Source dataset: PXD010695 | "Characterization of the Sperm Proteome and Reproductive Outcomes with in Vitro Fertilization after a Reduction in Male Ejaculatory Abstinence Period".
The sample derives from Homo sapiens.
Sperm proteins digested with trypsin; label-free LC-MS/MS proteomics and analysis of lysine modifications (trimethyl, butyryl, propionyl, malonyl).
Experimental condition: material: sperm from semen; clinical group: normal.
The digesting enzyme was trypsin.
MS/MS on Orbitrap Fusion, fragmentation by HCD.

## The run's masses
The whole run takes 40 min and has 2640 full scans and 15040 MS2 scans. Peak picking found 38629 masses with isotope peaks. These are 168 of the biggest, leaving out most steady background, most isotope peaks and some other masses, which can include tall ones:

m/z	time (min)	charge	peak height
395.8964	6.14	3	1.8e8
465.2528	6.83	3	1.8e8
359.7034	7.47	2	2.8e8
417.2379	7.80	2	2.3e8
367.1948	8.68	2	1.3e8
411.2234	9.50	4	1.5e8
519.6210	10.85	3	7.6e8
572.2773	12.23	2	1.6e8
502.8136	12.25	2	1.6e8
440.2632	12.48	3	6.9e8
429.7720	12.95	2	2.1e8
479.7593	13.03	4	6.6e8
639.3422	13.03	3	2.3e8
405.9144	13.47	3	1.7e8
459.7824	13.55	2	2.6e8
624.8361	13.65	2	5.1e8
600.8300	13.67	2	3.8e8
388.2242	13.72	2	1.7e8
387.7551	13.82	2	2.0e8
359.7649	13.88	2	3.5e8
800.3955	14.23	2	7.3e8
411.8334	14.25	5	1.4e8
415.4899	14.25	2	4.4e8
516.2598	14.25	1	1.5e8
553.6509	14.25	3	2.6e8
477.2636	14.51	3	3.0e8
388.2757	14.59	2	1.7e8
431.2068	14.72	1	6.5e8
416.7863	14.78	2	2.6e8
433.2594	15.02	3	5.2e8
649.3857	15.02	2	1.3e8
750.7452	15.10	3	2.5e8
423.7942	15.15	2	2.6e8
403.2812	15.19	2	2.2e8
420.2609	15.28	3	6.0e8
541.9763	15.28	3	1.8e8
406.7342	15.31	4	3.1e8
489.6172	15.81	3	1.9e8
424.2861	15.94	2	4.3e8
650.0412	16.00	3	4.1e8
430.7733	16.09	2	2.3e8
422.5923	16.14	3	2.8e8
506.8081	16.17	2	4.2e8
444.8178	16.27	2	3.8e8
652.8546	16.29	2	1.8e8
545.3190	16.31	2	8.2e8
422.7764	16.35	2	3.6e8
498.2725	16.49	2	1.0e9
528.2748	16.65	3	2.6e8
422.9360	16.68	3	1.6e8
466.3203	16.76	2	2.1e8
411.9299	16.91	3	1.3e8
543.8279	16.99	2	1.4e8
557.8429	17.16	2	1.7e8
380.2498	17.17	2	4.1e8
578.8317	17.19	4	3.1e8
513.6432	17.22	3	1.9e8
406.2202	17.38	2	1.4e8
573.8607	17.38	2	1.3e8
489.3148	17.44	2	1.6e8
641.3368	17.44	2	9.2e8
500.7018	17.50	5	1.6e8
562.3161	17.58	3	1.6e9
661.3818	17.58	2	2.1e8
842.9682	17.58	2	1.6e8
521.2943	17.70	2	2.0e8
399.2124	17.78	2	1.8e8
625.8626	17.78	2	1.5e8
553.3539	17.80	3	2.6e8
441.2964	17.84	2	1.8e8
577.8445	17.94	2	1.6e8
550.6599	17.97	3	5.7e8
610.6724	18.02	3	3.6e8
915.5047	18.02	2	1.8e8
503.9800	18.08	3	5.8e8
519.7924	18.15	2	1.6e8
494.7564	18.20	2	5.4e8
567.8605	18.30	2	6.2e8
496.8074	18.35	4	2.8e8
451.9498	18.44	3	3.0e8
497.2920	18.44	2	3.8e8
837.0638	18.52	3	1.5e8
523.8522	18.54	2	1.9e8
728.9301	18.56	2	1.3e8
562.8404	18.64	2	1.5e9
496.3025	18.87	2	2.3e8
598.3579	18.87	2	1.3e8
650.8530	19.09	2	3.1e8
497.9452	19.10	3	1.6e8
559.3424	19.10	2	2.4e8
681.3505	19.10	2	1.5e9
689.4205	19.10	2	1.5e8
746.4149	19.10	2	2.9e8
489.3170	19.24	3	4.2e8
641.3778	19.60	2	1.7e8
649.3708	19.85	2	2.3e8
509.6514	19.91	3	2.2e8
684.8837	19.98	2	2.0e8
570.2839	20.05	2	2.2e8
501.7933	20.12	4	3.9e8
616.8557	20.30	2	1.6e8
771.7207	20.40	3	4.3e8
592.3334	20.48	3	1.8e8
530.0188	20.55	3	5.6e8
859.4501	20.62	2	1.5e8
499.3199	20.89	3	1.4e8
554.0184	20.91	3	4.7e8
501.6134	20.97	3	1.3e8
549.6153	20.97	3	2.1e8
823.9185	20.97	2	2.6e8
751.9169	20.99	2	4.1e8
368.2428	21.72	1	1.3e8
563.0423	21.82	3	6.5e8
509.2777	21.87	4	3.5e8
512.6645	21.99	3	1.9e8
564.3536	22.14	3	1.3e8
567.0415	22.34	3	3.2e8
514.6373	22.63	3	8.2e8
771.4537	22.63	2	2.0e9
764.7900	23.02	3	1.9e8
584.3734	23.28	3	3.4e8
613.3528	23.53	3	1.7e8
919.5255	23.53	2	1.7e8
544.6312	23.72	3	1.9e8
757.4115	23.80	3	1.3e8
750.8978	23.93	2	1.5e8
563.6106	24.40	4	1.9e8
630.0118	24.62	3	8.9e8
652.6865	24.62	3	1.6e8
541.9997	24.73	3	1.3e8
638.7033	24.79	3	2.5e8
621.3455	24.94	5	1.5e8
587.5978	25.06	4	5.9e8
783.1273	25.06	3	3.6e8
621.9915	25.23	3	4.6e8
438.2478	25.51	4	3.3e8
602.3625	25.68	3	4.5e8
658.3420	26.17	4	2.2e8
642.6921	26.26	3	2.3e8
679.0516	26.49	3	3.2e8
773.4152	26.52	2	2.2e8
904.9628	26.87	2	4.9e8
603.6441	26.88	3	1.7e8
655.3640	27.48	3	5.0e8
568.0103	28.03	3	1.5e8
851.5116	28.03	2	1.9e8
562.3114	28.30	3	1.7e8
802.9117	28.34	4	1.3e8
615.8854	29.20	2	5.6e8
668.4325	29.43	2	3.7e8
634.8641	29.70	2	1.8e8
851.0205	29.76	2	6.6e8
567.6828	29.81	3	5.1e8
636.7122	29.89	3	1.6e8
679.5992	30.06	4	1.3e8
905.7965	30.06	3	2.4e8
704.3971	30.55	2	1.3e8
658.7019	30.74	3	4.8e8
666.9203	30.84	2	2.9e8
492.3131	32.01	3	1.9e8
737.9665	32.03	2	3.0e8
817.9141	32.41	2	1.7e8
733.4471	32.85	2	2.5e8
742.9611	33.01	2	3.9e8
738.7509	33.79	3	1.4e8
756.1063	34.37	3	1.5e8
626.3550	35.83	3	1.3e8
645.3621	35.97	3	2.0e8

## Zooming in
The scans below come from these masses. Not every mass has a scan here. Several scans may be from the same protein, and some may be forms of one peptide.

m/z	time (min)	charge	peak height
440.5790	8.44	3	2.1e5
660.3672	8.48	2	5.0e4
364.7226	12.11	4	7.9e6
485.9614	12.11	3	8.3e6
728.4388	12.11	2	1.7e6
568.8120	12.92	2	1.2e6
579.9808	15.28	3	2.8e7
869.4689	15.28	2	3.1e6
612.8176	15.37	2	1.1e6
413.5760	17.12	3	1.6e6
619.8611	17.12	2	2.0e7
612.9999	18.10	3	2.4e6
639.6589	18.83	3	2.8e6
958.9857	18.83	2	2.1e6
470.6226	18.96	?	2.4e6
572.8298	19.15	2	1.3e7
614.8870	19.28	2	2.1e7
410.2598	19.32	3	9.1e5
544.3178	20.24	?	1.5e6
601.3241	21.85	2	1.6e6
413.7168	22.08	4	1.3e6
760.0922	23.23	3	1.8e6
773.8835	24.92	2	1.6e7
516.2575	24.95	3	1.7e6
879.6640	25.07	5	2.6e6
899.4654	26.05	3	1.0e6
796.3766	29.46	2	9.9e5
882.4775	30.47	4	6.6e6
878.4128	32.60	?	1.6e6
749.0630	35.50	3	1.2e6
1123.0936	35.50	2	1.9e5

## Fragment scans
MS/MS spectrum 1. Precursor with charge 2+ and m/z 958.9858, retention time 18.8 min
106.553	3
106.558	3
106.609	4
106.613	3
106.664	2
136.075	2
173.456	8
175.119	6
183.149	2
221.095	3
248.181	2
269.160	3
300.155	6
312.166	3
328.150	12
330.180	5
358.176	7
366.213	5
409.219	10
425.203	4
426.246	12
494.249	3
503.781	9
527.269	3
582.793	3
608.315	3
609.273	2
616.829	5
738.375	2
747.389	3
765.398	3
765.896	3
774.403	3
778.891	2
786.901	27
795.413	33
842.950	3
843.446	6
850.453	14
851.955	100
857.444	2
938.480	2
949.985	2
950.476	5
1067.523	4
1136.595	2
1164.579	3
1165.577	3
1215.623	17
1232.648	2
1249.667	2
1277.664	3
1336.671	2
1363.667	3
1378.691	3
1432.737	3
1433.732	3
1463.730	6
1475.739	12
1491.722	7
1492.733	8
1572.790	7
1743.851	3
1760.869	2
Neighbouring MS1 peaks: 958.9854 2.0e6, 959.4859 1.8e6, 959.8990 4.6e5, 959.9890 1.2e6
Peak labels:
y1: 175.12
y4: 426.25
y8: 850.45
y9++: 503.78
y11: 1232.65
y11++: 616.83
y14++: 795.41
y15++: 851.96
b3: 328.15
b4: 425.20
b9: 1067.52
b10: 1164.58
b10++: 582.79
b12: 1363.67
b13: 1491.72
y3-NH3: 312.17
y4-NH3: 409.22
y11-NH3: 1215.62
y11-NH3++: 608.32
y12-NH3: 1378.69
y13-NH3: 1475.74
y13-NH3++: 738.38
y14-NH3: 1572.79
y14-NH3++: 786.90
y15-H2O++: 842.95
y15-NH3++: 843.45
a3: 300.16
a13: 1463.73
prec-H2O++: 949.99
prec-NH3++: 950.48
internal PPY: 358.18
Y immonium: 136.08
b10 13C: 1165.58
b13 13C: 1492.73
Assignment: (+42.01)-GDLPPYPERPAQQPPGR, high
Protein: Radial spoke head protein 6 homolog A (RSPH6A, Q9H0K4)

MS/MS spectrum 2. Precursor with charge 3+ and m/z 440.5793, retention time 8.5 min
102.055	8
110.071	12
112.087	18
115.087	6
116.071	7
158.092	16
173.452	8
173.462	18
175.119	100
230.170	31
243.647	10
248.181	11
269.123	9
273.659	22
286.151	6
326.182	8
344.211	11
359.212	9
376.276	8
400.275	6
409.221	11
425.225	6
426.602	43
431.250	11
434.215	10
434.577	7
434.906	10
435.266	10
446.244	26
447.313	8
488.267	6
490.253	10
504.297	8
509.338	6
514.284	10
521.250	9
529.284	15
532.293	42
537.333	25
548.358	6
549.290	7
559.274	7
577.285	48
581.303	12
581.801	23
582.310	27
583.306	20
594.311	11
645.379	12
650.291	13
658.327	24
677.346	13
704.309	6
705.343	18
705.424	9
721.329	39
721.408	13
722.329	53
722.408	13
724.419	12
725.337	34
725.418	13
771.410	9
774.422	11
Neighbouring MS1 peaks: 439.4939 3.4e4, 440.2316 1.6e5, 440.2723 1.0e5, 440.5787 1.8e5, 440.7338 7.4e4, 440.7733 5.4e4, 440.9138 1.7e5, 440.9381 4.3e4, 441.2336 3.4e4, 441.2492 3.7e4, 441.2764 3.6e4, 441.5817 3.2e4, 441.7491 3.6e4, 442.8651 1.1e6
Peak labels:
y1: 175.12
y4++: 273.66
b1: 344.21
b2: 431.25
b3: 532.29
b4: 645.38
b5: 774.42
y1-NH3: 158.09
y4-NH3: 529.28
y5-NH3: 658.33
y6-NH3: 771.41
b3-H2O: 514.28
a3: 504.30
prec-H2O+++: 434.58
prec-NH3+++: 434.91
E immonium: 102.06
R-NH3 immonium: 112.09
cleaved tag: 230.17
Assignment: (+229.16)-NSTIENTRR, high
Protein: Mothers against decapentaplegic homolog 5 (SMAD5, Q99717) (or a close relative)

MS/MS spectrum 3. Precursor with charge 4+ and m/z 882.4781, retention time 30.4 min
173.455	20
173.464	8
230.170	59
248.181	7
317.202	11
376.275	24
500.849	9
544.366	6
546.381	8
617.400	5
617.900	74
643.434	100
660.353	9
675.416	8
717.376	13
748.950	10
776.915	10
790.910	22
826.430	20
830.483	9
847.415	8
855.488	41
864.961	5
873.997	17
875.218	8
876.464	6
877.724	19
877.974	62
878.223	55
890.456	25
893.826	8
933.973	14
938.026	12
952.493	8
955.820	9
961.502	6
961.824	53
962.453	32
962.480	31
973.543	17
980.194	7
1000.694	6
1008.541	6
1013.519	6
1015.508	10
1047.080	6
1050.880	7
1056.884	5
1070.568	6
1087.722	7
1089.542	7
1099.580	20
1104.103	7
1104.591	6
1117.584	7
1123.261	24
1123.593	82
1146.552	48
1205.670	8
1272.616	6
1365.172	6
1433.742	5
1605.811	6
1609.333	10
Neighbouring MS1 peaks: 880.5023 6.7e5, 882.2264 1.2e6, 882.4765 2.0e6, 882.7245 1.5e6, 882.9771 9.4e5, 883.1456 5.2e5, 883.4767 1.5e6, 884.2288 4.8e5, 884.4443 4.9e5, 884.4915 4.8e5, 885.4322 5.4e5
Peak labels:
y1: 376.28
y3: 546.38
y4: 643.43
y5: 1000.69
y5++: 500.85
y6: 1087.72
y6++: 544.37
y7++: 617.90
y8++: 675.42
y9++: 748.95
y10++: 830.48
y11++: 874.00
y12++: 938.03
y13++: 973.54
y14++: 1047.08
y15++: 1104.10
y16+++: 855.49
y17+++: 893.83
y20+++: 1008.54
y21+++: 1070.57
b1: 317.20
b5: 847.42
b7++: 660.35
b8: 1433.74
b8++: 717.38
b9++: 790.91
b10++: 826.43
b11++: 890.46
b12++: 933.97
b13++: 1015.51
b15++: 1146.55
b18+++: 961.82
b21+++: 1050.88
prec-H2O++++: 877.72
prec-NH3++++: 877.97
cleaved tag: 230.17
prec-NH3++++ 13C: 878.22
Assignment: (+229.16)-SWSQEDK(+229.16)NFAQSYFDFSK(+229.16)PGIK(+229.16) at M+1, high
Protein: Spermatogenesis-associated protein 32 (SPATA32, Q96LK8)

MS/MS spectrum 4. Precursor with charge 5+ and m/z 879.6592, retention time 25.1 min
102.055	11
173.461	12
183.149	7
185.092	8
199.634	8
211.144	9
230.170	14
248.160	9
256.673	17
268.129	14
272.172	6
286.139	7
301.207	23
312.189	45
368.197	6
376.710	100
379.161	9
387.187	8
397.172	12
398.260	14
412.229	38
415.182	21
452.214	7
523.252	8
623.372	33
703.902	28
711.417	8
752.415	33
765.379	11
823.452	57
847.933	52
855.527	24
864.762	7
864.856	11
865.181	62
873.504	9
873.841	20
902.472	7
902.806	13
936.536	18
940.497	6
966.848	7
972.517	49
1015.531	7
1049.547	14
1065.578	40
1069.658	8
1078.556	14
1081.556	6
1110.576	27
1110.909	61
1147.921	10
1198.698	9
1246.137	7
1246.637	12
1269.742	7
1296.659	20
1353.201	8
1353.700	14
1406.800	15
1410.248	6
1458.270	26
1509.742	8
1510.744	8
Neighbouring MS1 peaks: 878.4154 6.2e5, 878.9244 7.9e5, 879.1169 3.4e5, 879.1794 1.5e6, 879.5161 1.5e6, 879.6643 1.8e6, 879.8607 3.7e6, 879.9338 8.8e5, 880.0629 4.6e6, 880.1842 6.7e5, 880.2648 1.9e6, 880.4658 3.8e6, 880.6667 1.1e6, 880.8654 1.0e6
Peak labels:
y2: 272.17
y5: 855.53
y7: 1069.66
y8: 1198.70
y9: 1269.74
y10: 1406.80
y10++: 703.90
y16++: 1081.56
y19++: 1246.14
y20++: 1296.66
y21++: 1353.20
y21+++: 902.47
y23++: 1458.27
y23+++: 972.52
y24+++: 1015.53
y27+++: 1110.58
b1: 301.21
b2: 398.26
b4: 623.37
b5: 752.42
b6: 823.45
b7: 936.54
b8: 1065.58
internal PST-H2O: 268.13
internal PST: 286.14
internal EPST: 415.18
internal PPQE: 452.21
internal PPQEA: 523.25
E immonium: 102.06
cleaved tag: 230.17
y21+++ 13C: 902.81
y27+++ 13C: 1110.91
y19++ 13C: 1246.64
y21++ 13C: 1353.70
Assignment: (+229.16)-APPQEALEPSTEPLLTTVEEREPEN(+0.98)HAETLPEK(+229.16)PR, fairly high
Protein: Spermatogenesis-associated protein 32 (SPATA32, Q96LK8)

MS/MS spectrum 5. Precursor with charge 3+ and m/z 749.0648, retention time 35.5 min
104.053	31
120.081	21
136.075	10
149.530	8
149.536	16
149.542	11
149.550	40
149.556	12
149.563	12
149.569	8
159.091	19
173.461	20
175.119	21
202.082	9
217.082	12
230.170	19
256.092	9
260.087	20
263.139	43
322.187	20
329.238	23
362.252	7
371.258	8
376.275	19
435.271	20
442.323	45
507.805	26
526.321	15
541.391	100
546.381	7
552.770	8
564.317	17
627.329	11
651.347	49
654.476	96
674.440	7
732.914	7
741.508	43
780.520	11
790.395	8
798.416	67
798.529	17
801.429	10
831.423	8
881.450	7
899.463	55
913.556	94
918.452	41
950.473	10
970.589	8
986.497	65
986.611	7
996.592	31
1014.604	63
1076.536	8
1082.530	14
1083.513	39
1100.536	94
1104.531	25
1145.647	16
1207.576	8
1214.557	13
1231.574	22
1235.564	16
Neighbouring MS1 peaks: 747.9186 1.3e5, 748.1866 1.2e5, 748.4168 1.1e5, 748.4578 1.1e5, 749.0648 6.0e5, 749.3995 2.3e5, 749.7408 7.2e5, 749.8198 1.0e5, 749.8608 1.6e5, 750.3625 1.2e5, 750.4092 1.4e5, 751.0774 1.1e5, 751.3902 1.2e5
Peak labels:
y1: 175.12
y2: 322.19
y3: 435.27
y4: 564.32
y5: 651.35
y6: 798.42
y7: 899.46
y8: 986.50
y9: 1100.54
y10: 1231.57
b1: 329.24
b2: 442.32
b3: 541.39
b4: 654.48
b5: 741.51
b6: 798.53
b7: 913.56
b8: 1014.60
b9: 1145.65
y7-H2O: 881.45
y9-H2O: 1082.53
y9-NH3: 1083.51
y10-NH3: 1214.56
b6-H2O: 780.52
b8-H2O: 996.59
a8: 986.61
internal NS: 202.08
internal DT: 217.08
internal SGD: 260.09
M immonium: 104.05
F immonium: 120.08
cleaved tag: 230.17
Assignment: (+229.16)-VIVLSGDTMNSTFSEIFR, high
Protein: Transketolase-like protein 2 (TKTL2, Q9H0I9)

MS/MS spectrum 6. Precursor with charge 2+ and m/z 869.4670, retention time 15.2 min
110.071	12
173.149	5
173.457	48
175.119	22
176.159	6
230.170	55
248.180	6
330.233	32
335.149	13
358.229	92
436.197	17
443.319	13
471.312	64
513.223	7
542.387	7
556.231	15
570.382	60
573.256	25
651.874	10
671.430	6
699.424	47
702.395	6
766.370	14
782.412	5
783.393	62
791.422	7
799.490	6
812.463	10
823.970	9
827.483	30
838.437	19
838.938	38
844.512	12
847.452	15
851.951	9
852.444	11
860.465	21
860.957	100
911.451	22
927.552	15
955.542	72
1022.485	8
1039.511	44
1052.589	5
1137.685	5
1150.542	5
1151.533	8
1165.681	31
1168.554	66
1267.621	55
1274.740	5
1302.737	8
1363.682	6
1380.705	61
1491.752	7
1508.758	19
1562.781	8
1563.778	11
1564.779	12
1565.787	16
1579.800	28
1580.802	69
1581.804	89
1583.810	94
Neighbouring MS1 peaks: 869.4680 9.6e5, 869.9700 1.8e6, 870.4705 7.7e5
Peak labels:
y1: 175.12
y2: 335.15
y3: 436.20
y4: 573.26
y6: 783.39
y7: 911.45
y8: 1039.51
y9: 1168.55
y10: 1267.62
y11: 1380.71
b1: 358.23
b2: 471.31
b3: 570.38
b4: 699.42
b5: 827.48
b6: 955.54
b7: 1052.59
b8: 1165.68
b9: 1302.74
b9++: 651.87
b10++: 702.40
b11++: 782.41
y4-NH3: 556.23
y6-NH3: 766.37
y8-NH3: 1022.49
y9-H2O: 1150.54
y9-NH3: 1151.53
y11-NH3: 1363.68
a1: 330.23
a2: 443.32
a3: 542.39
a4: 671.43
a5: 799.49
a6: 927.55
a8: 1137.69
a9: 1274.74
prec-H2O++: 860.47
prec-NH3++: 860.96
H immonium: 110.07
cleaved tag: 230.17
Assignment: (+229.16)-QLVEQQPIHTC(+57.02)R, high
Protein: Radial spoke head protein 6 homolog A (RSPH6A, Q9H0K4)

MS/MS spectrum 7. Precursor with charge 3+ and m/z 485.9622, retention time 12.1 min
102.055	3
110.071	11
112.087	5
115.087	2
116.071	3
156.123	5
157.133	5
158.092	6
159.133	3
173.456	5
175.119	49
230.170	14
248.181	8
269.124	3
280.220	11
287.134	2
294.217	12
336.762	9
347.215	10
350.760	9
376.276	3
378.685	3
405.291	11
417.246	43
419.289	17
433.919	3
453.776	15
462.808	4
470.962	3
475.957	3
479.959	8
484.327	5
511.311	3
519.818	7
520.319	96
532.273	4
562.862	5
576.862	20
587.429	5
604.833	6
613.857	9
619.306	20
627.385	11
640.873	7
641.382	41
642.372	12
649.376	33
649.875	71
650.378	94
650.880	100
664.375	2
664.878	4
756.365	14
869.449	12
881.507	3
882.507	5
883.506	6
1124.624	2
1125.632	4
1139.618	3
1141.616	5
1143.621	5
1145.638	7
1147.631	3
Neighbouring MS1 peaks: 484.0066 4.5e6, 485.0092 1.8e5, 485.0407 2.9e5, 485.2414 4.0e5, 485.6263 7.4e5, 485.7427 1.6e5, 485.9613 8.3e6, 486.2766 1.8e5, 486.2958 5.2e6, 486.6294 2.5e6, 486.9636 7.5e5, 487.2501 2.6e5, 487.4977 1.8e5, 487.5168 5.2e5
Peak labels:
y1: 175.12
y3: 417.25
y4: 532.27
y5: 619.31
y6: 756.37
y6++: 378.69
y7: 869.45
b1: 587.43
b1++: 294.22
b2++: 350.76
b3++: 419.29
b4++: 462.81
b5++: 520.32
b6++: 576.86
b7++: 641.38
y1-NH3: 158.09
y2-NH3: 287.13
b5-H2O++: 511.31
prec-H2O+++: 479.96
E immonium: 102.06
H immonium: 110.07
R-NH3 immonium: 112.09
cleaved tag: 230.17
Assignment: (+229.16)-K(+229.16)LHSDLER, high
Protein: Transketolase-like protein 2 (TKTL2, Q9H0I9)

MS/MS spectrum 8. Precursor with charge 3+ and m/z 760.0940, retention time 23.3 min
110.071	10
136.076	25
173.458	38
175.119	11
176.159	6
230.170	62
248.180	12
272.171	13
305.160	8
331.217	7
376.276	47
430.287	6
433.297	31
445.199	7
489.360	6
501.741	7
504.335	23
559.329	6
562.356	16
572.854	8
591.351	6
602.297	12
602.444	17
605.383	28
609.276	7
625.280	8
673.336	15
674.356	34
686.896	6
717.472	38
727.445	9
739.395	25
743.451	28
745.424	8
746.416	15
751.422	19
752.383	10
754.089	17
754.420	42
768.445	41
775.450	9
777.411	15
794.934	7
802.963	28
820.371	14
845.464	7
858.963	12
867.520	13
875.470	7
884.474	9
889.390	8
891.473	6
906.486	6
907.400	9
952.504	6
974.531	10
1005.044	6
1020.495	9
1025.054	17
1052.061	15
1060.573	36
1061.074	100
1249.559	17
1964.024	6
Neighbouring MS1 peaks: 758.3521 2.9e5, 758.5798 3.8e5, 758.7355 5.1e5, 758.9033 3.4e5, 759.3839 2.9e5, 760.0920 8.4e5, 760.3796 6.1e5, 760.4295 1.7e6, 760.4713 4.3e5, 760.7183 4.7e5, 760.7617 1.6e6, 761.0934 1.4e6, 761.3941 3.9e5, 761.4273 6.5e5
Peak labels:
y1: 376.28
y2: 562.36
y5: 906.49
y8++: 746.42
y9++: 802.96
y12++: 974.53
b1: 331.22
b2: 430.29
b3: 559.33
b4: 674.36
b6++: 572.85
b8++: 686.90
b9++: 751.42
b10++: 794.93
b11++: 858.96
prec-H2O+++: 754.09
prec-NH3+++: 754.42
cleaved tag: 230.17
Assignment: (+229.16)-TVEDLK(+229.16)NNESQWK(+229.16), high
Protein: Ubiquitin conjugation factor E4 B (UBE4B, O95155)
Looks chimeric with: (+229.16)-GEADAM(+15.99)SLDGGYVYTAGK(+229.16) (3+, m/z 760.38): y2 433.30, y3 504.34, b4 602.30, y4 605.38, b5 673.34, y5 768.45, b6 820.37, y6 867.52, b7 907.40, b11 1249.56

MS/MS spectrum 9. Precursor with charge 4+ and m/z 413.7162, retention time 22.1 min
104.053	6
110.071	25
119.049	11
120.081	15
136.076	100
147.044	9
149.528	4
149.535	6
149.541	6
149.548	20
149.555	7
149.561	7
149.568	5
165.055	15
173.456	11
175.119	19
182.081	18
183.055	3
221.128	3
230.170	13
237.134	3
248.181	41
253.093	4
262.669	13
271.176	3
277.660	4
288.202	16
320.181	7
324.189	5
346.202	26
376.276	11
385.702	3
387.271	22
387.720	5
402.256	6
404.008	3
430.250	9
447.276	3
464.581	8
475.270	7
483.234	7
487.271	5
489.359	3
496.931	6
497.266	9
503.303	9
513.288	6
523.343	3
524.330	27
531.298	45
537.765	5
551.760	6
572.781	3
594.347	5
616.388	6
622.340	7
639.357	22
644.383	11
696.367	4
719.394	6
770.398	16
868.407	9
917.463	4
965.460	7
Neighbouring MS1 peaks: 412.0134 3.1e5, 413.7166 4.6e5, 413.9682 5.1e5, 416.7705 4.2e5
Peak labels:
y1: 175.12
y2: 288.20
y3: 387.27
y4: 524.33
y4++: 262.67
y5: 639.36
y5++: 320.18
y6: 770.40
y6++: 385.70
y7: 917.46
y2-NH3: 271.18
y10-H2O++: 572.78
internal HV: 237.13
internal DH: 253.09
M immonium: 104.05
H immonium: 110.07
F immonium: 120.08
Y immonium: 136.08
cleaved tag: 230.17
Assignment: (+229.16)-YPGSTFMDHVLR, high
Protein: ATP-citrate synthase (ACLY, P53396)

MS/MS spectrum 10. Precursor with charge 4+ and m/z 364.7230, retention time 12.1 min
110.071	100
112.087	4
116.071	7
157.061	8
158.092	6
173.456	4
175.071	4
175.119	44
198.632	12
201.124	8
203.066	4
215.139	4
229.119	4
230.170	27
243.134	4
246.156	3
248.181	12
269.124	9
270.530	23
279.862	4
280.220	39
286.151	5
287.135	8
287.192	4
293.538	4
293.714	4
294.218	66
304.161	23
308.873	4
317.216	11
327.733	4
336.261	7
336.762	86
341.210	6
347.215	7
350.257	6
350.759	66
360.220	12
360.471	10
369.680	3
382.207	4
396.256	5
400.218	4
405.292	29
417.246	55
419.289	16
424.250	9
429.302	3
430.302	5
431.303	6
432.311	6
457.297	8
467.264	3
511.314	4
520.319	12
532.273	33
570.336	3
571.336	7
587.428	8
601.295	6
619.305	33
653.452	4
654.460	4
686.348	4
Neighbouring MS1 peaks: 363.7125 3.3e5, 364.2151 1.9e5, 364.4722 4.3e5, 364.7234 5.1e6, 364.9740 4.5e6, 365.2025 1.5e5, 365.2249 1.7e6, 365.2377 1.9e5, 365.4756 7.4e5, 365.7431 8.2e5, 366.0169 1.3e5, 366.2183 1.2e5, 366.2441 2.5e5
Same neutral mass as scan 7, at another charge and at about the same time. The peaks in common include scan 7's b1++, b2++, b3++, b5++, y1, y3, y4 and y5.
Peak labels:
y1: 175.12
y2: 304.16
y3: 417.25
y4: 532.27
y5: 619.31
b1: 587.43
b1++: 294.22
b2++: 350.76
b3++: 419.29
b3+++: 279.86
b4+++: 308.87
b5++: 520.32
b5+++: 347.22
y1-NH3: 158.09
y2-H2O: 286.15
y2-NH3: 287.14
y3-NH3: 400.22
y5-H2O: 601.30
y6-H2O++: 369.68
b5-H2O++: 511.31
prec-H2O++++: 360.22
internal SD-CO: 175.07
internal DL-CO: 201.12
internal SD: 203.07
internal LE-CO: 215.14
internal DL: 229.12
internal LE: 243.13
H immonium: 110.07
R-NH3 immonium: 112.09
cleaved tag: 230.17
prec-H2O++++ 13C: 360.47
Assignment: (+229.16)-K(+229.16)LHSDLER, high
Protein: Transketolase-like protein 2 (TKTL2, Q9H0I9)

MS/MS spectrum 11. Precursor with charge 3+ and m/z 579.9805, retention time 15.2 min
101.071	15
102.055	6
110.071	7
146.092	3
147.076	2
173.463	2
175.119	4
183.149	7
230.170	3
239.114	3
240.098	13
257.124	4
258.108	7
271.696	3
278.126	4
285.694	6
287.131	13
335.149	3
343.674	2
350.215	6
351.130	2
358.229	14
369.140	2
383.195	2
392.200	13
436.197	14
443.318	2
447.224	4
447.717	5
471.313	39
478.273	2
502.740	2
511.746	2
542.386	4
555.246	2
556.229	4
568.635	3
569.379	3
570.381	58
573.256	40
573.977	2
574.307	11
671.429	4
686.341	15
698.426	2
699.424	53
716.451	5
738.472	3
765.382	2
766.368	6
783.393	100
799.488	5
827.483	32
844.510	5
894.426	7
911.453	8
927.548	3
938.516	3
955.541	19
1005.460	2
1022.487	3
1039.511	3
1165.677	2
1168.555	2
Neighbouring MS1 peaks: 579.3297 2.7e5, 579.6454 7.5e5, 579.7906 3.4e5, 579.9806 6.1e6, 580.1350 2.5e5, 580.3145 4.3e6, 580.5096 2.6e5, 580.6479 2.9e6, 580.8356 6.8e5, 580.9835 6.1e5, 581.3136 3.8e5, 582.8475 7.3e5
The same neutral mass as scan 6, in a different charge state and at about the same time. Recurring here: scan 6's y1, y2, y3, y4, y6, y7, y8 and y9.
Peak labels:
y1: 175.12
y2: 335.15
y3: 436.20
y4: 573.26
y4++: 287.13
y5: 686.34
y5++: 343.67
y6: 783.39
y6++: 392.20
y7: 911.45
y8: 1039.51
y9: 1168.56
b1: 358.23
b2: 471.31
b3: 570.38
b4: 699.42
b5: 827.48
b6: 955.54
b8: 1165.68
y4-H2O: 555.25
y4-NH3: 556.23
y4-H2O++: 278.13
y6-H2O: 765.38
y6-NH3: 766.37
y6-H2O++: 383.20
y7-NH3: 894.43
y7-H2O++: 447.22
y7-NH3++: 447.72
y8-NH3: 1022.49
y8-NH3++: 511.75
b6-NH3: 938.52
a2: 443.32
a3: 542.39
a4: 671.43
a5: 799.49
a6: 927.55
prec-H2O+++: 573.98
prec-NH3+++: 574.31
internal HT: 239.11
internal EQ-H2O: 240.10
internal QQ: 257.12
internal EQ: 258.11
Q immonium: 101.07
E immonium: 102.06
H immonium: 110.07
cleaved tag: 230.17
Assignment: (+229.16)-QLVEQQPIHTC(+57.02)R, high
Protein: Radial spoke head protein 6 homolog A (RSPH6A, Q9H0K4)

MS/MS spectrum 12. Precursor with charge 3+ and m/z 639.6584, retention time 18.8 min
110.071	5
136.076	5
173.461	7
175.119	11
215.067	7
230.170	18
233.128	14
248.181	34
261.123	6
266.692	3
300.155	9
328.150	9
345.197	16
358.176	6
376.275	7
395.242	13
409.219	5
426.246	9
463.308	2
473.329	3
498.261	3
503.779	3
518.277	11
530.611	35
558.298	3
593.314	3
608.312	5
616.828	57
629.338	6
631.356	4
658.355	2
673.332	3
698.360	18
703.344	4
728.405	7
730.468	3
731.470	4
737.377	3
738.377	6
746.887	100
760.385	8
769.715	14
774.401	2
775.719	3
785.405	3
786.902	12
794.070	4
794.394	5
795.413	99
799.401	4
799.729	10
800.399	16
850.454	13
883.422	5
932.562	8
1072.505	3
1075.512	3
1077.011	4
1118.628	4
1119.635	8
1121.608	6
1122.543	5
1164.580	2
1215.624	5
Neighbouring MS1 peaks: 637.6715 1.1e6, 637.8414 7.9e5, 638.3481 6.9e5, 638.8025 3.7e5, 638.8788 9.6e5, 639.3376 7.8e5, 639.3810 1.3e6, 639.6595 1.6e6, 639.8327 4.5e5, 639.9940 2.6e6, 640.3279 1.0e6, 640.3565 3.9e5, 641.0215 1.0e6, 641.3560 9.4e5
Same neutral mass as scan 1, at another charge and at about the same time. Shared peaks include scan 1's b3, y1, y4, y8, y9++, y11++ and y14++.
Peak labels:
y1: 175.12
y4: 426.25
y8: 850.45
y9++: 503.78
y11++: 616.83
y12++: 698.36
y13++: 746.89
y14++: 795.41
y14+++: 530.61
b2: 215.07
b3: 328.15
y4-NH3: 409.22
y11-NH3: 1215.62
y11-NH3++: 608.31
y13-NH3++: 738.38
y14-NH3++: 786.90
b12-H2O++: 673.33
a3: 300.16
internal PY-CO: 233.13
internal PY: 261.12
internal PPY: 358.18
Y immonium: 136.08
Assignment: (+42.01)-GDLPPYPERPAQQPPGR, high
Protein: Radial spoke head protein 6 homolog A (RSPH6A, Q9H0K4)

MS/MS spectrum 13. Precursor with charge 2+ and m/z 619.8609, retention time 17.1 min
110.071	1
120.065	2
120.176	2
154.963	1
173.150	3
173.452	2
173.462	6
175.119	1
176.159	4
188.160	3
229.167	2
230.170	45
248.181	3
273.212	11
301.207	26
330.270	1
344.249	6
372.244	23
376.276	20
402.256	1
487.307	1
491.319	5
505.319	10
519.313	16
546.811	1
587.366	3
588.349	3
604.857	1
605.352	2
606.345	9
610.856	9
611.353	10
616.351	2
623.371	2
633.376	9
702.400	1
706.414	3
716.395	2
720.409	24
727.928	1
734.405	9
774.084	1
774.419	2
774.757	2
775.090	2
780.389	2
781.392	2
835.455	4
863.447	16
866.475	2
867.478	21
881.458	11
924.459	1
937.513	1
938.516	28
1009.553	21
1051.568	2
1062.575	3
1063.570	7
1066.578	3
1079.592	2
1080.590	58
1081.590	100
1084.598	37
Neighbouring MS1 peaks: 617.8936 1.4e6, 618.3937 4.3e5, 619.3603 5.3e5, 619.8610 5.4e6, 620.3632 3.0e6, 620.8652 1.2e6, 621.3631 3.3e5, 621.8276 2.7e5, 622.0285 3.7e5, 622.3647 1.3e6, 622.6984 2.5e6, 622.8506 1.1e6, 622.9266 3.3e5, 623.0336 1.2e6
Peak labels:
y1: 376.28
y2: 505.32
y3: 633.38
y4: 720.41
y5: 867.48
y6: 938.52
b1: 301.21
b2: 372.24
b3: 519.31
b4: 606.35
b5: 734.41
b6: 863.45
y2-H2O: 487.31
y3-NH3: 616.35
y4-H2O: 702.40
b5-H2O: 716.40
a1: 273.21
a2: 344.25
a3: 491.32
a5: 706.41
a6: 835.46
prec-H2O++: 610.86
prec-NH3++: 611.35
cleaved tag: 230.17
Assignment: (+229.16)-AAFSQEK(+229.16), high
Protein: STE20/SPS1-related proline-alanine-rich protein kinase (STK39, Q9UEW8)

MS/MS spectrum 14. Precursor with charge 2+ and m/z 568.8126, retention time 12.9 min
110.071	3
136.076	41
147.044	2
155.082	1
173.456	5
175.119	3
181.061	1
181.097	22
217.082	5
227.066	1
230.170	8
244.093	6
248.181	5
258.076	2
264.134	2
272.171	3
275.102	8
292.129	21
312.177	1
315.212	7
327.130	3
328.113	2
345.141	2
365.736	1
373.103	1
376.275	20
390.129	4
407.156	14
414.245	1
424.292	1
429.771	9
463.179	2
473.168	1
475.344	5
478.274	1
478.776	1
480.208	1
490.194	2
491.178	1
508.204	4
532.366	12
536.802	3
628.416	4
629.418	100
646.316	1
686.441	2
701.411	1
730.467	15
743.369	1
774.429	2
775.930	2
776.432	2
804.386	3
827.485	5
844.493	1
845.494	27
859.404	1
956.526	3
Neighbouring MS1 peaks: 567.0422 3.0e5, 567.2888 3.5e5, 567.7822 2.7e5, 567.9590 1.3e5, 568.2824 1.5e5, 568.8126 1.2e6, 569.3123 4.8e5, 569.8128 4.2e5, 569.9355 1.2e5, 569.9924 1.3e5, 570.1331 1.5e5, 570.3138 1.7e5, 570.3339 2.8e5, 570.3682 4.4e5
Peak labels:
y1: 376.28
y2: 475.34
y3: 532.37
y4: 629.42
y4++: 315.21
y5: 730.47
y5++: 365.74
y6: 845.49
b2: 292.13
b3: 407.16
b4: 508.20
y6-H2O: 827.49
y6-H2O++: 414.25
y7-NH3: 956.53
y7-H2O++: 478.27
b2-NH3: 275.10
b3-NH3: 390.13
b4-H2O: 490.19
b4-NH3: 491.18
a2: 264.13
a4: 480.21
internal PG: 155.08
internal DT: 217.08
internal QD: 244.09
internal QDT-H2O: 327.13
internal QDT: 345.14
Y immonium: 136.08
cleaved tag: 230.17
y7-H2O++ 13C: 478.78
Assignment: YQDTPGVK(+229.16), high
Protein: ATP-citrate synthase (ACLY, P53396)

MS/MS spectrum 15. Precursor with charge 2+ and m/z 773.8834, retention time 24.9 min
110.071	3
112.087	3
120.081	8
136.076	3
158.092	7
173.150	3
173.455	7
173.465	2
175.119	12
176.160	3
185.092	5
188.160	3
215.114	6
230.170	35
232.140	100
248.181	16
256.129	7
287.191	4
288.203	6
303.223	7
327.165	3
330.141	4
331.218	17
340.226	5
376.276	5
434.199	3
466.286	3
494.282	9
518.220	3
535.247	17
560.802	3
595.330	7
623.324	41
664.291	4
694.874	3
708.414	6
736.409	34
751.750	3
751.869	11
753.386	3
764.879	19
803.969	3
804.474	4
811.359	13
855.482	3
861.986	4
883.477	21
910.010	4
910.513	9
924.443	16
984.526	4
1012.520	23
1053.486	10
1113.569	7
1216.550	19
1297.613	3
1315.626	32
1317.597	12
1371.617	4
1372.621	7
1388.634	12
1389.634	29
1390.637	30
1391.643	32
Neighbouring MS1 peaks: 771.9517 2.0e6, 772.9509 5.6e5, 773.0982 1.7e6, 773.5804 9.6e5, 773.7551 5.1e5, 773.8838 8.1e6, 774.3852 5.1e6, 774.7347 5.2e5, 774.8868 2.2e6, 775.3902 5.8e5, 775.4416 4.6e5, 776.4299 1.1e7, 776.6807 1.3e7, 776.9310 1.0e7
Peak labels:
y1: 175.12
y2: 232.14
y4: 434.20
y5: 535.25
y6: 664.29
y7: 811.36
y8: 924.44
y9: 1053.49
y10: 1216.55
b1: 331.22
b2: 494.28
b3: 623.32
b4: 736.41
b5: 883.48
b6: 1012.52
b7: 1113.57
b9: 1315.63
y1-NH3: 158.09
y2-NH3: 215.11
y3-NH3: 330.14
y5-NH3: 518.22
b9-H2O: 1297.61
a1: 303.22
a2: 466.29
a3: 595.33
a4: 708.41
a5: 855.48
a6: 984.53
prec-H2O++: 764.88
R-NH3 immonium: 112.09
F immonium: 120.08
Y immonium: 136.08
cleaved tag: 230.17
Assignment: (+229.16)-TYEIFETSDGR, high
Protein: Testis-specific serine/threonine-protein kinase 2 (TSSK2, Q96PF2)

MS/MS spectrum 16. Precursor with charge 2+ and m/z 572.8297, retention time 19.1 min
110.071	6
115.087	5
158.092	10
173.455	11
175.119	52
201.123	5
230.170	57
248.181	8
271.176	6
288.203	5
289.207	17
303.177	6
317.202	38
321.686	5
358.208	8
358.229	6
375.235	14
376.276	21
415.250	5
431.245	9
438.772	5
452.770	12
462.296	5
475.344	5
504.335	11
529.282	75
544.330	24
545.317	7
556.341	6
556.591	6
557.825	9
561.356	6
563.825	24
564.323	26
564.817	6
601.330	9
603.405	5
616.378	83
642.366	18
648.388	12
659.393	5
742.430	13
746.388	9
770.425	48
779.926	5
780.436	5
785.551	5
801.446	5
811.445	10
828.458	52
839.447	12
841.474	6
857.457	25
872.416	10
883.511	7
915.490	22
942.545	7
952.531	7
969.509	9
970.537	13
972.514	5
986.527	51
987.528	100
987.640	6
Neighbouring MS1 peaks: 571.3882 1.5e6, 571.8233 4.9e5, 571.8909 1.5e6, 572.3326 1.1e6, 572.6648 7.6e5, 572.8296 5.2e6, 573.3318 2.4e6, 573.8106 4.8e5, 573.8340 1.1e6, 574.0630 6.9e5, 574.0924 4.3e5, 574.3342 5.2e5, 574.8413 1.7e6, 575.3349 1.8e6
Peak labels:
y1: 175.12
y2: 288.20
y3: 375.24
y5: 616.38
y7: 828.46
b1: 317.20
b3: 529.28
b4: 642.37
b5: 770.43
b6: 857.46
b7: 970.54
y1-NH3: 158.09
y2-NH3: 271.18
y3-NH3: 358.21
b6-H2O: 839.45
b7-H2O: 952.53
a1: 289.21
a5: 742.43
a7: 942.55
prec-H2O++: 563.83
internal SL: 201.12
cleaved tag: 230.17
prec-H2O++ 13C: 564.32
Assignment: (+229.16)-SPDLQSLR, high
Protein: Protein unc-13 homolog B (UNC13B, O14795) (or a close relative)

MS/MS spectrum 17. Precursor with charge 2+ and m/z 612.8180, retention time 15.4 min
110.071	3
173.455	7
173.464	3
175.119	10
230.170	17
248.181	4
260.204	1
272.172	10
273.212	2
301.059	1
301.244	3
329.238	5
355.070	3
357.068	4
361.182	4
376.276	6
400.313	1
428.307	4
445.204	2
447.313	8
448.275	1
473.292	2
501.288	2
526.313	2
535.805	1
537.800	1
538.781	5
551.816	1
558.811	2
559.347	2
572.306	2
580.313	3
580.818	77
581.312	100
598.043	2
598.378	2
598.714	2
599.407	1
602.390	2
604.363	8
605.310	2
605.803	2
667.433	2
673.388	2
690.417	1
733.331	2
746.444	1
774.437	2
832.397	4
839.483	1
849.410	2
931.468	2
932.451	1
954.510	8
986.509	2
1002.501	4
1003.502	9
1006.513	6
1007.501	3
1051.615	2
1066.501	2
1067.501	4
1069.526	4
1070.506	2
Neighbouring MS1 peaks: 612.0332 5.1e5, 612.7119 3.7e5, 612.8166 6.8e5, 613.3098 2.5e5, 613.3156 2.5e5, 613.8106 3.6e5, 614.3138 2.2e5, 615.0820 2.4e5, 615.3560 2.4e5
Peak labels:
y1: 175.12
b1: 329.24
b2: 428.31
b3: 559.35
b4: 673.39
b5: 774.44
y6-CH4SO: 733.33
y7-CH4SO: 832.40
a1: 301.24
a2: 400.31
a5: 746.44
prec-CH4SO++: 580.82
cleaved tag: 230.17
Assignment: (+229.16)-VVMNTM(+15.99)ER, fairly high
Protein: Protein unc-13 homolog B (UNC13B, O14795)

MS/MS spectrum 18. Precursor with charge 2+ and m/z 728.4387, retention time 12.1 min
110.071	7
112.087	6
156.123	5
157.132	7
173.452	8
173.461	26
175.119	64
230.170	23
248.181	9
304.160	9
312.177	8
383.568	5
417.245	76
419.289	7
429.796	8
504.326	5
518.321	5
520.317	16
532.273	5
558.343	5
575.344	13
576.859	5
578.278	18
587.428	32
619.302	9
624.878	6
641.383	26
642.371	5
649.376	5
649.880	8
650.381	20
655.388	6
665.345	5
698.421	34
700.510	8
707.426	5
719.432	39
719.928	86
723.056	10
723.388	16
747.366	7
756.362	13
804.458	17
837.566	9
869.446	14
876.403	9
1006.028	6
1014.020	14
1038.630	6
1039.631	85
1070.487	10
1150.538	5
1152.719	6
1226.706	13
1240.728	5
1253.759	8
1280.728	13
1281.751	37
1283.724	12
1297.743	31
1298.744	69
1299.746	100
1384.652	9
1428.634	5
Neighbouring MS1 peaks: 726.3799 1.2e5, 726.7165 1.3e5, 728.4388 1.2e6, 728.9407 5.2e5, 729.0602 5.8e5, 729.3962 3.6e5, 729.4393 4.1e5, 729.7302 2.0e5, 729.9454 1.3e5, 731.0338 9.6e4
Same neutral mass as scan 10, in a different charge state and at about the same time. Shared peaks include that scan's b1, b5++, y1, y2, y3, y4 and y5.
Peak labels:
y1: 175.12
y2: 304.16
y3: 417.25
y4: 532.27
y5: 619.30
y6: 756.36
y7: 869.45
b1: 587.43
b2: 700.51
b3: 837.57
b5: 1039.63
b5++: 520.32
b6: 1152.72
b6++: 576.86
b7: 1281.75
b7++: 641.38
a7: 1253.76
prec-H2O++: 719.43
prec-NH3++: 719.93
H immonium: 110.07
R-NH3 immonium: 112.09
cleaved tag: 230.17
Assignment: (+229.16)-K(+229.16)LHSDLER, high
Protein: Transketolase-like protein 2 (TKTL2, Q9H0I9)

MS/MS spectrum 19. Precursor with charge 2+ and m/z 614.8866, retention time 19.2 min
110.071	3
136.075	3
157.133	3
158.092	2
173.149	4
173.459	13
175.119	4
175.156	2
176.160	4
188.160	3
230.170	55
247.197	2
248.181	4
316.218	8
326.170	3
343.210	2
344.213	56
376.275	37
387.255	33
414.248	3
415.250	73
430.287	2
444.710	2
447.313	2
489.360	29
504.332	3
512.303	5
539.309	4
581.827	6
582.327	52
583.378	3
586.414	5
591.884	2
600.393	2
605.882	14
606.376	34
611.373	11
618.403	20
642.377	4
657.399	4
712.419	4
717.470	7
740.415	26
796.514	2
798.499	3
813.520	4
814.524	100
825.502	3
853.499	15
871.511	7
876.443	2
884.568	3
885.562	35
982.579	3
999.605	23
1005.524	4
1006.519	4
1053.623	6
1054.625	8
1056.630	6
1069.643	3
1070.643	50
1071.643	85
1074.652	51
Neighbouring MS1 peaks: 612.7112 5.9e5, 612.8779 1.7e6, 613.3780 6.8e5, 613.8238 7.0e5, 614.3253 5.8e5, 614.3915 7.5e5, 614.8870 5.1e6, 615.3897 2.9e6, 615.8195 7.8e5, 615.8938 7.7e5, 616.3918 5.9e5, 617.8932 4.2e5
Peak labels:
y1: 376.28
y2: 489.36
y3: 618.40
y4: 717.47
y5: 814.52
y6: 885.56
b1: 344.21
b2: 415.25
b3: 512.30
b4: 611.37
b5: 740.42
b6: 853.50
y3-H2O: 600.39
y5-H2O: 796.51
a1: 316.22
a2: 387.26
a4: 583.38
a5: 712.42
a6: 825.50
prec-H2O++: 605.88
prec-NH3++: 606.38
internal PVE: 326.17
cleaved tag: 230.17
Assignment: (+229.16)-NAPVELK(+229.16), high
Protein: 26S proteasome non-ATPase regulatory subunit 5 (PSMD5, Q16401)

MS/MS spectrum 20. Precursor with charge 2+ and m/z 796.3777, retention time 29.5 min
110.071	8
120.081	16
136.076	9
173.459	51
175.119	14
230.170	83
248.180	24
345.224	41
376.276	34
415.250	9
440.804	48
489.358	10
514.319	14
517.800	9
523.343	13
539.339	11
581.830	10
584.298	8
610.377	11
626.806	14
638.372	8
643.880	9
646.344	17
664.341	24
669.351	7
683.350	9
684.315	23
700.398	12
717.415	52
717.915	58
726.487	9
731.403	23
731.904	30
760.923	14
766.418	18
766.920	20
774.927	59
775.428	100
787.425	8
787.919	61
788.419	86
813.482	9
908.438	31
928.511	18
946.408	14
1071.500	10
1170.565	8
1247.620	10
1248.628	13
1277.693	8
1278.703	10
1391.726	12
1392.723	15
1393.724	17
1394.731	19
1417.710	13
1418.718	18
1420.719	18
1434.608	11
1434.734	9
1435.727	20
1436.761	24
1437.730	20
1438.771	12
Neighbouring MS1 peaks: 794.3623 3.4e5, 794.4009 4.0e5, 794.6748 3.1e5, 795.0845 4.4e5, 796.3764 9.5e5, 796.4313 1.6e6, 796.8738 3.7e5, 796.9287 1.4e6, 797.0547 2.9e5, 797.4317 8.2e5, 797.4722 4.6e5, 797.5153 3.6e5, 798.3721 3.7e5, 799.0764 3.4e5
Peak labels:
y1: 175.12
y5: 684.32
y7: 946.41
b4: 646.34
b6: 908.44
b7: 1071.50
b8: 1170.57
F immonium: 120.08
Y immonium: 136.08
cleaved tag: 230.17
Assignment: (+229.16)-GMLDFDYVC(+57.02)SR, medium
Protein: ATP-citrate synthase (ACLY, P53396), if the peptide is right

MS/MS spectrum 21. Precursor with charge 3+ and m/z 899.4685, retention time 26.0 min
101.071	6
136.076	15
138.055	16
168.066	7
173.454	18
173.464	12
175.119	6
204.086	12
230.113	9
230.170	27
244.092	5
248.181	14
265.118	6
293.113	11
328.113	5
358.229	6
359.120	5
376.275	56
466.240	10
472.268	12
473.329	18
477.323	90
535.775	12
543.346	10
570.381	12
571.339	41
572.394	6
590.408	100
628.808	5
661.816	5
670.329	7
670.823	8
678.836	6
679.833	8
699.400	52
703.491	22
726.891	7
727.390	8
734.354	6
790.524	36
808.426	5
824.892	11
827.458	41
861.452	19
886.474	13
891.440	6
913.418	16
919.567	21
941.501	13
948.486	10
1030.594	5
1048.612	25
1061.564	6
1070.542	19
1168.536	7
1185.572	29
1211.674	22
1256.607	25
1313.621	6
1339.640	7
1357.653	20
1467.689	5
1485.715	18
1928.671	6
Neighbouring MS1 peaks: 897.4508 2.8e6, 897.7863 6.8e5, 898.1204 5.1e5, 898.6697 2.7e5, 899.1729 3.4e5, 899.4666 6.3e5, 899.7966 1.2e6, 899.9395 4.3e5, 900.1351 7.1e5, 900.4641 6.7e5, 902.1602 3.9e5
Peak labels:
y1: 376.28
y2: 477.32
y3: 590.41
y4: 703.49
y5: 790.52
y6: 919.57
y7: 1048.61
y8: 1211.67
b1: 358.23
b2: 472.27
b3: 571.34
b4: 699.40
b5: 827.46
b6: 941.50
b7: 1070.54
b8: 1185.57
b9: 1256.61
b10: 1357.65
b11: 1485.72
y3-H2O: 572.39
y7-H2O: 1030.59
b8-NH3: 1168.54
b10-H2O: 1339.64
a3: 543.35
internal TQ: 230.11
internal NE: 244.09
internal YE-CO: 265.12
internal YE: 293.11
internal NED: 359.12
Q immonium: 101.07
Y immonium: 136.08
cleaved tag: 230.17
Assignment: (+229.16)-QNVQQNEDATQYEESILTK(+229.16), high
Protein: Radial spoke head 10 homolog B (RSPH10B, P0C881)

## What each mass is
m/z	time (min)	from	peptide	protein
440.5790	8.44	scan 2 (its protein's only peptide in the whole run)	(+229.16)-NSTIENTRR	SMAD5 (or a close relative) (rests on one peptide)
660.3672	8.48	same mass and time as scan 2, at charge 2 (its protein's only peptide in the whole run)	(+229.16)-NSTIENTRR	SMAD5 (or a close relative) (rests on one peptide)
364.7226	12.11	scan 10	(+229.16)-K(+229.16)LHSDLER	TKTL2
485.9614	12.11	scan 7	(+229.16)-K(+229.16)LHSDLER	TKTL2
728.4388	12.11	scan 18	(+229.16)-K(+229.16)LHSDLER	TKTL2
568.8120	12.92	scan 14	YQDTPGVK(+229.16)	ACLY
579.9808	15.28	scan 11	(+229.16)-QLVEQQPIHTC(+57.02)R	RSPH6A
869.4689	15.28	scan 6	(+229.16)-QLVEQQPIHTC(+57.02)R	RSPH6A
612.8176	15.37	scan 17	(+229.16)-VVMNTM(+15.99)ER	UNC13B
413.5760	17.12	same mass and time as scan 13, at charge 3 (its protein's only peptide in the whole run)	(+229.16)-AAFSQEK(+229.16)	STK39 (rests on one peptide)
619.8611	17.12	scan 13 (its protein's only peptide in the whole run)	(+229.16)-AAFSQEK(+229.16)	STK39 (rests on one peptide)
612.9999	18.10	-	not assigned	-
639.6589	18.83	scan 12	(+42.01)-GDLPPYPERPAQQPPGR	RSPH6A
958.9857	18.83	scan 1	(+42.01)-GDLPPYPERPAQQPPGR	RSPH6A
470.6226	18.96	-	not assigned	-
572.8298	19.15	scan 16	(+229.16)-SPDLQSLR	UNC13B (or a close relative)
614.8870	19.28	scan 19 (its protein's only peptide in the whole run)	(+229.16)-NAPVELK(+229.16)	PSMD5 (rests on one peptide)
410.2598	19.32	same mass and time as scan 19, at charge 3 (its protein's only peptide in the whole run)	(+229.16)-NAPVELK(+229.16)	PSMD5 (rests on one peptide)
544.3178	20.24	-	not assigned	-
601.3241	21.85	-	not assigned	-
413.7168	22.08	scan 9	(+229.16)-YPGSTFMDHVLR	ACLY
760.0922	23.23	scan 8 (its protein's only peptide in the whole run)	(+229.16)-TVEDLK(+229.16)NNESQWK(+229.16)	UBE4B (rests on one peptide)
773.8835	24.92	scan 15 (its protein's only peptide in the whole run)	(+229.16)-TYEIFETSDGR	TSSK2 (rests on one peptide)
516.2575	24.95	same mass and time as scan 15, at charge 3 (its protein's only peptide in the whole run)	(+229.16)-TYEIFETSDGR	TSSK2 (rests on one peptide)
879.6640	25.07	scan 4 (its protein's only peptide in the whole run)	(+229.16)-APPQEALEPSTEPLLTTVEEREPEN(+0.98)HAETLPEK(+229.16)PR	SPATA32 (rests on one peptide)
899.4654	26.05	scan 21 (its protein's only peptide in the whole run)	(+229.16)-QNVQQNEDATQYEESILTK(+229.16)	RSPH10B (rests on one peptide)
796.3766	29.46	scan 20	(+229.16)-GMLDFDYVC(+57.02)SR (uncertain)	ACLY, if the peptide is right
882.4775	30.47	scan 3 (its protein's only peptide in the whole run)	(+229.16)-SWSQEDK(+229.16)NFAQSYFDFSK(+229.16)PGIK(+229.16) at M+1	SPATA32 (rests on one peptide)
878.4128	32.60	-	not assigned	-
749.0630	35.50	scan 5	(+229.16)-VIVLSGDTMNSTFSEIFR	TKTL2
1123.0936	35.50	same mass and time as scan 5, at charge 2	(+229.16)-VIVLSGDTMNSTFSEIFR	TKTL2

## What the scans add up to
- Scans 1, 6, 11 and 12: 2 peptides of Radial spoke head protein 6 homolog A (RSPH6A, Q9H0K4). These scans cover residues 2-18 and 332-343 of its 717 residues.
- Scans 3 and 4: 2 peptides of Spermatogenesis-associated protein 32 (SPATA32, Q96LK8). These scans cover residues 267-301 and 309-330 of its 384 residues.
- Scans 5, 7, 10 and 18: 2 peptides of Transketolase-like protein 2 (TKTL2, Q9H0I9). These scans cover residues 103-110 and 339-356 of its 626 residues.
- Scans 9 and 14: 2 peptides of ATP-citrate synthase (ACLY, P53396). These scans cover residues 692-711 of its 1101 residues. Scan 20 may belong here too.
- Scans 16 and 17: 2 peptides of Protein unc-13 homolog B (UNC13B, O14795). These scans cover residues 1299-1306 and 1381-1388 of its 1591 residues. 1 of the peptides could also come from a close relative.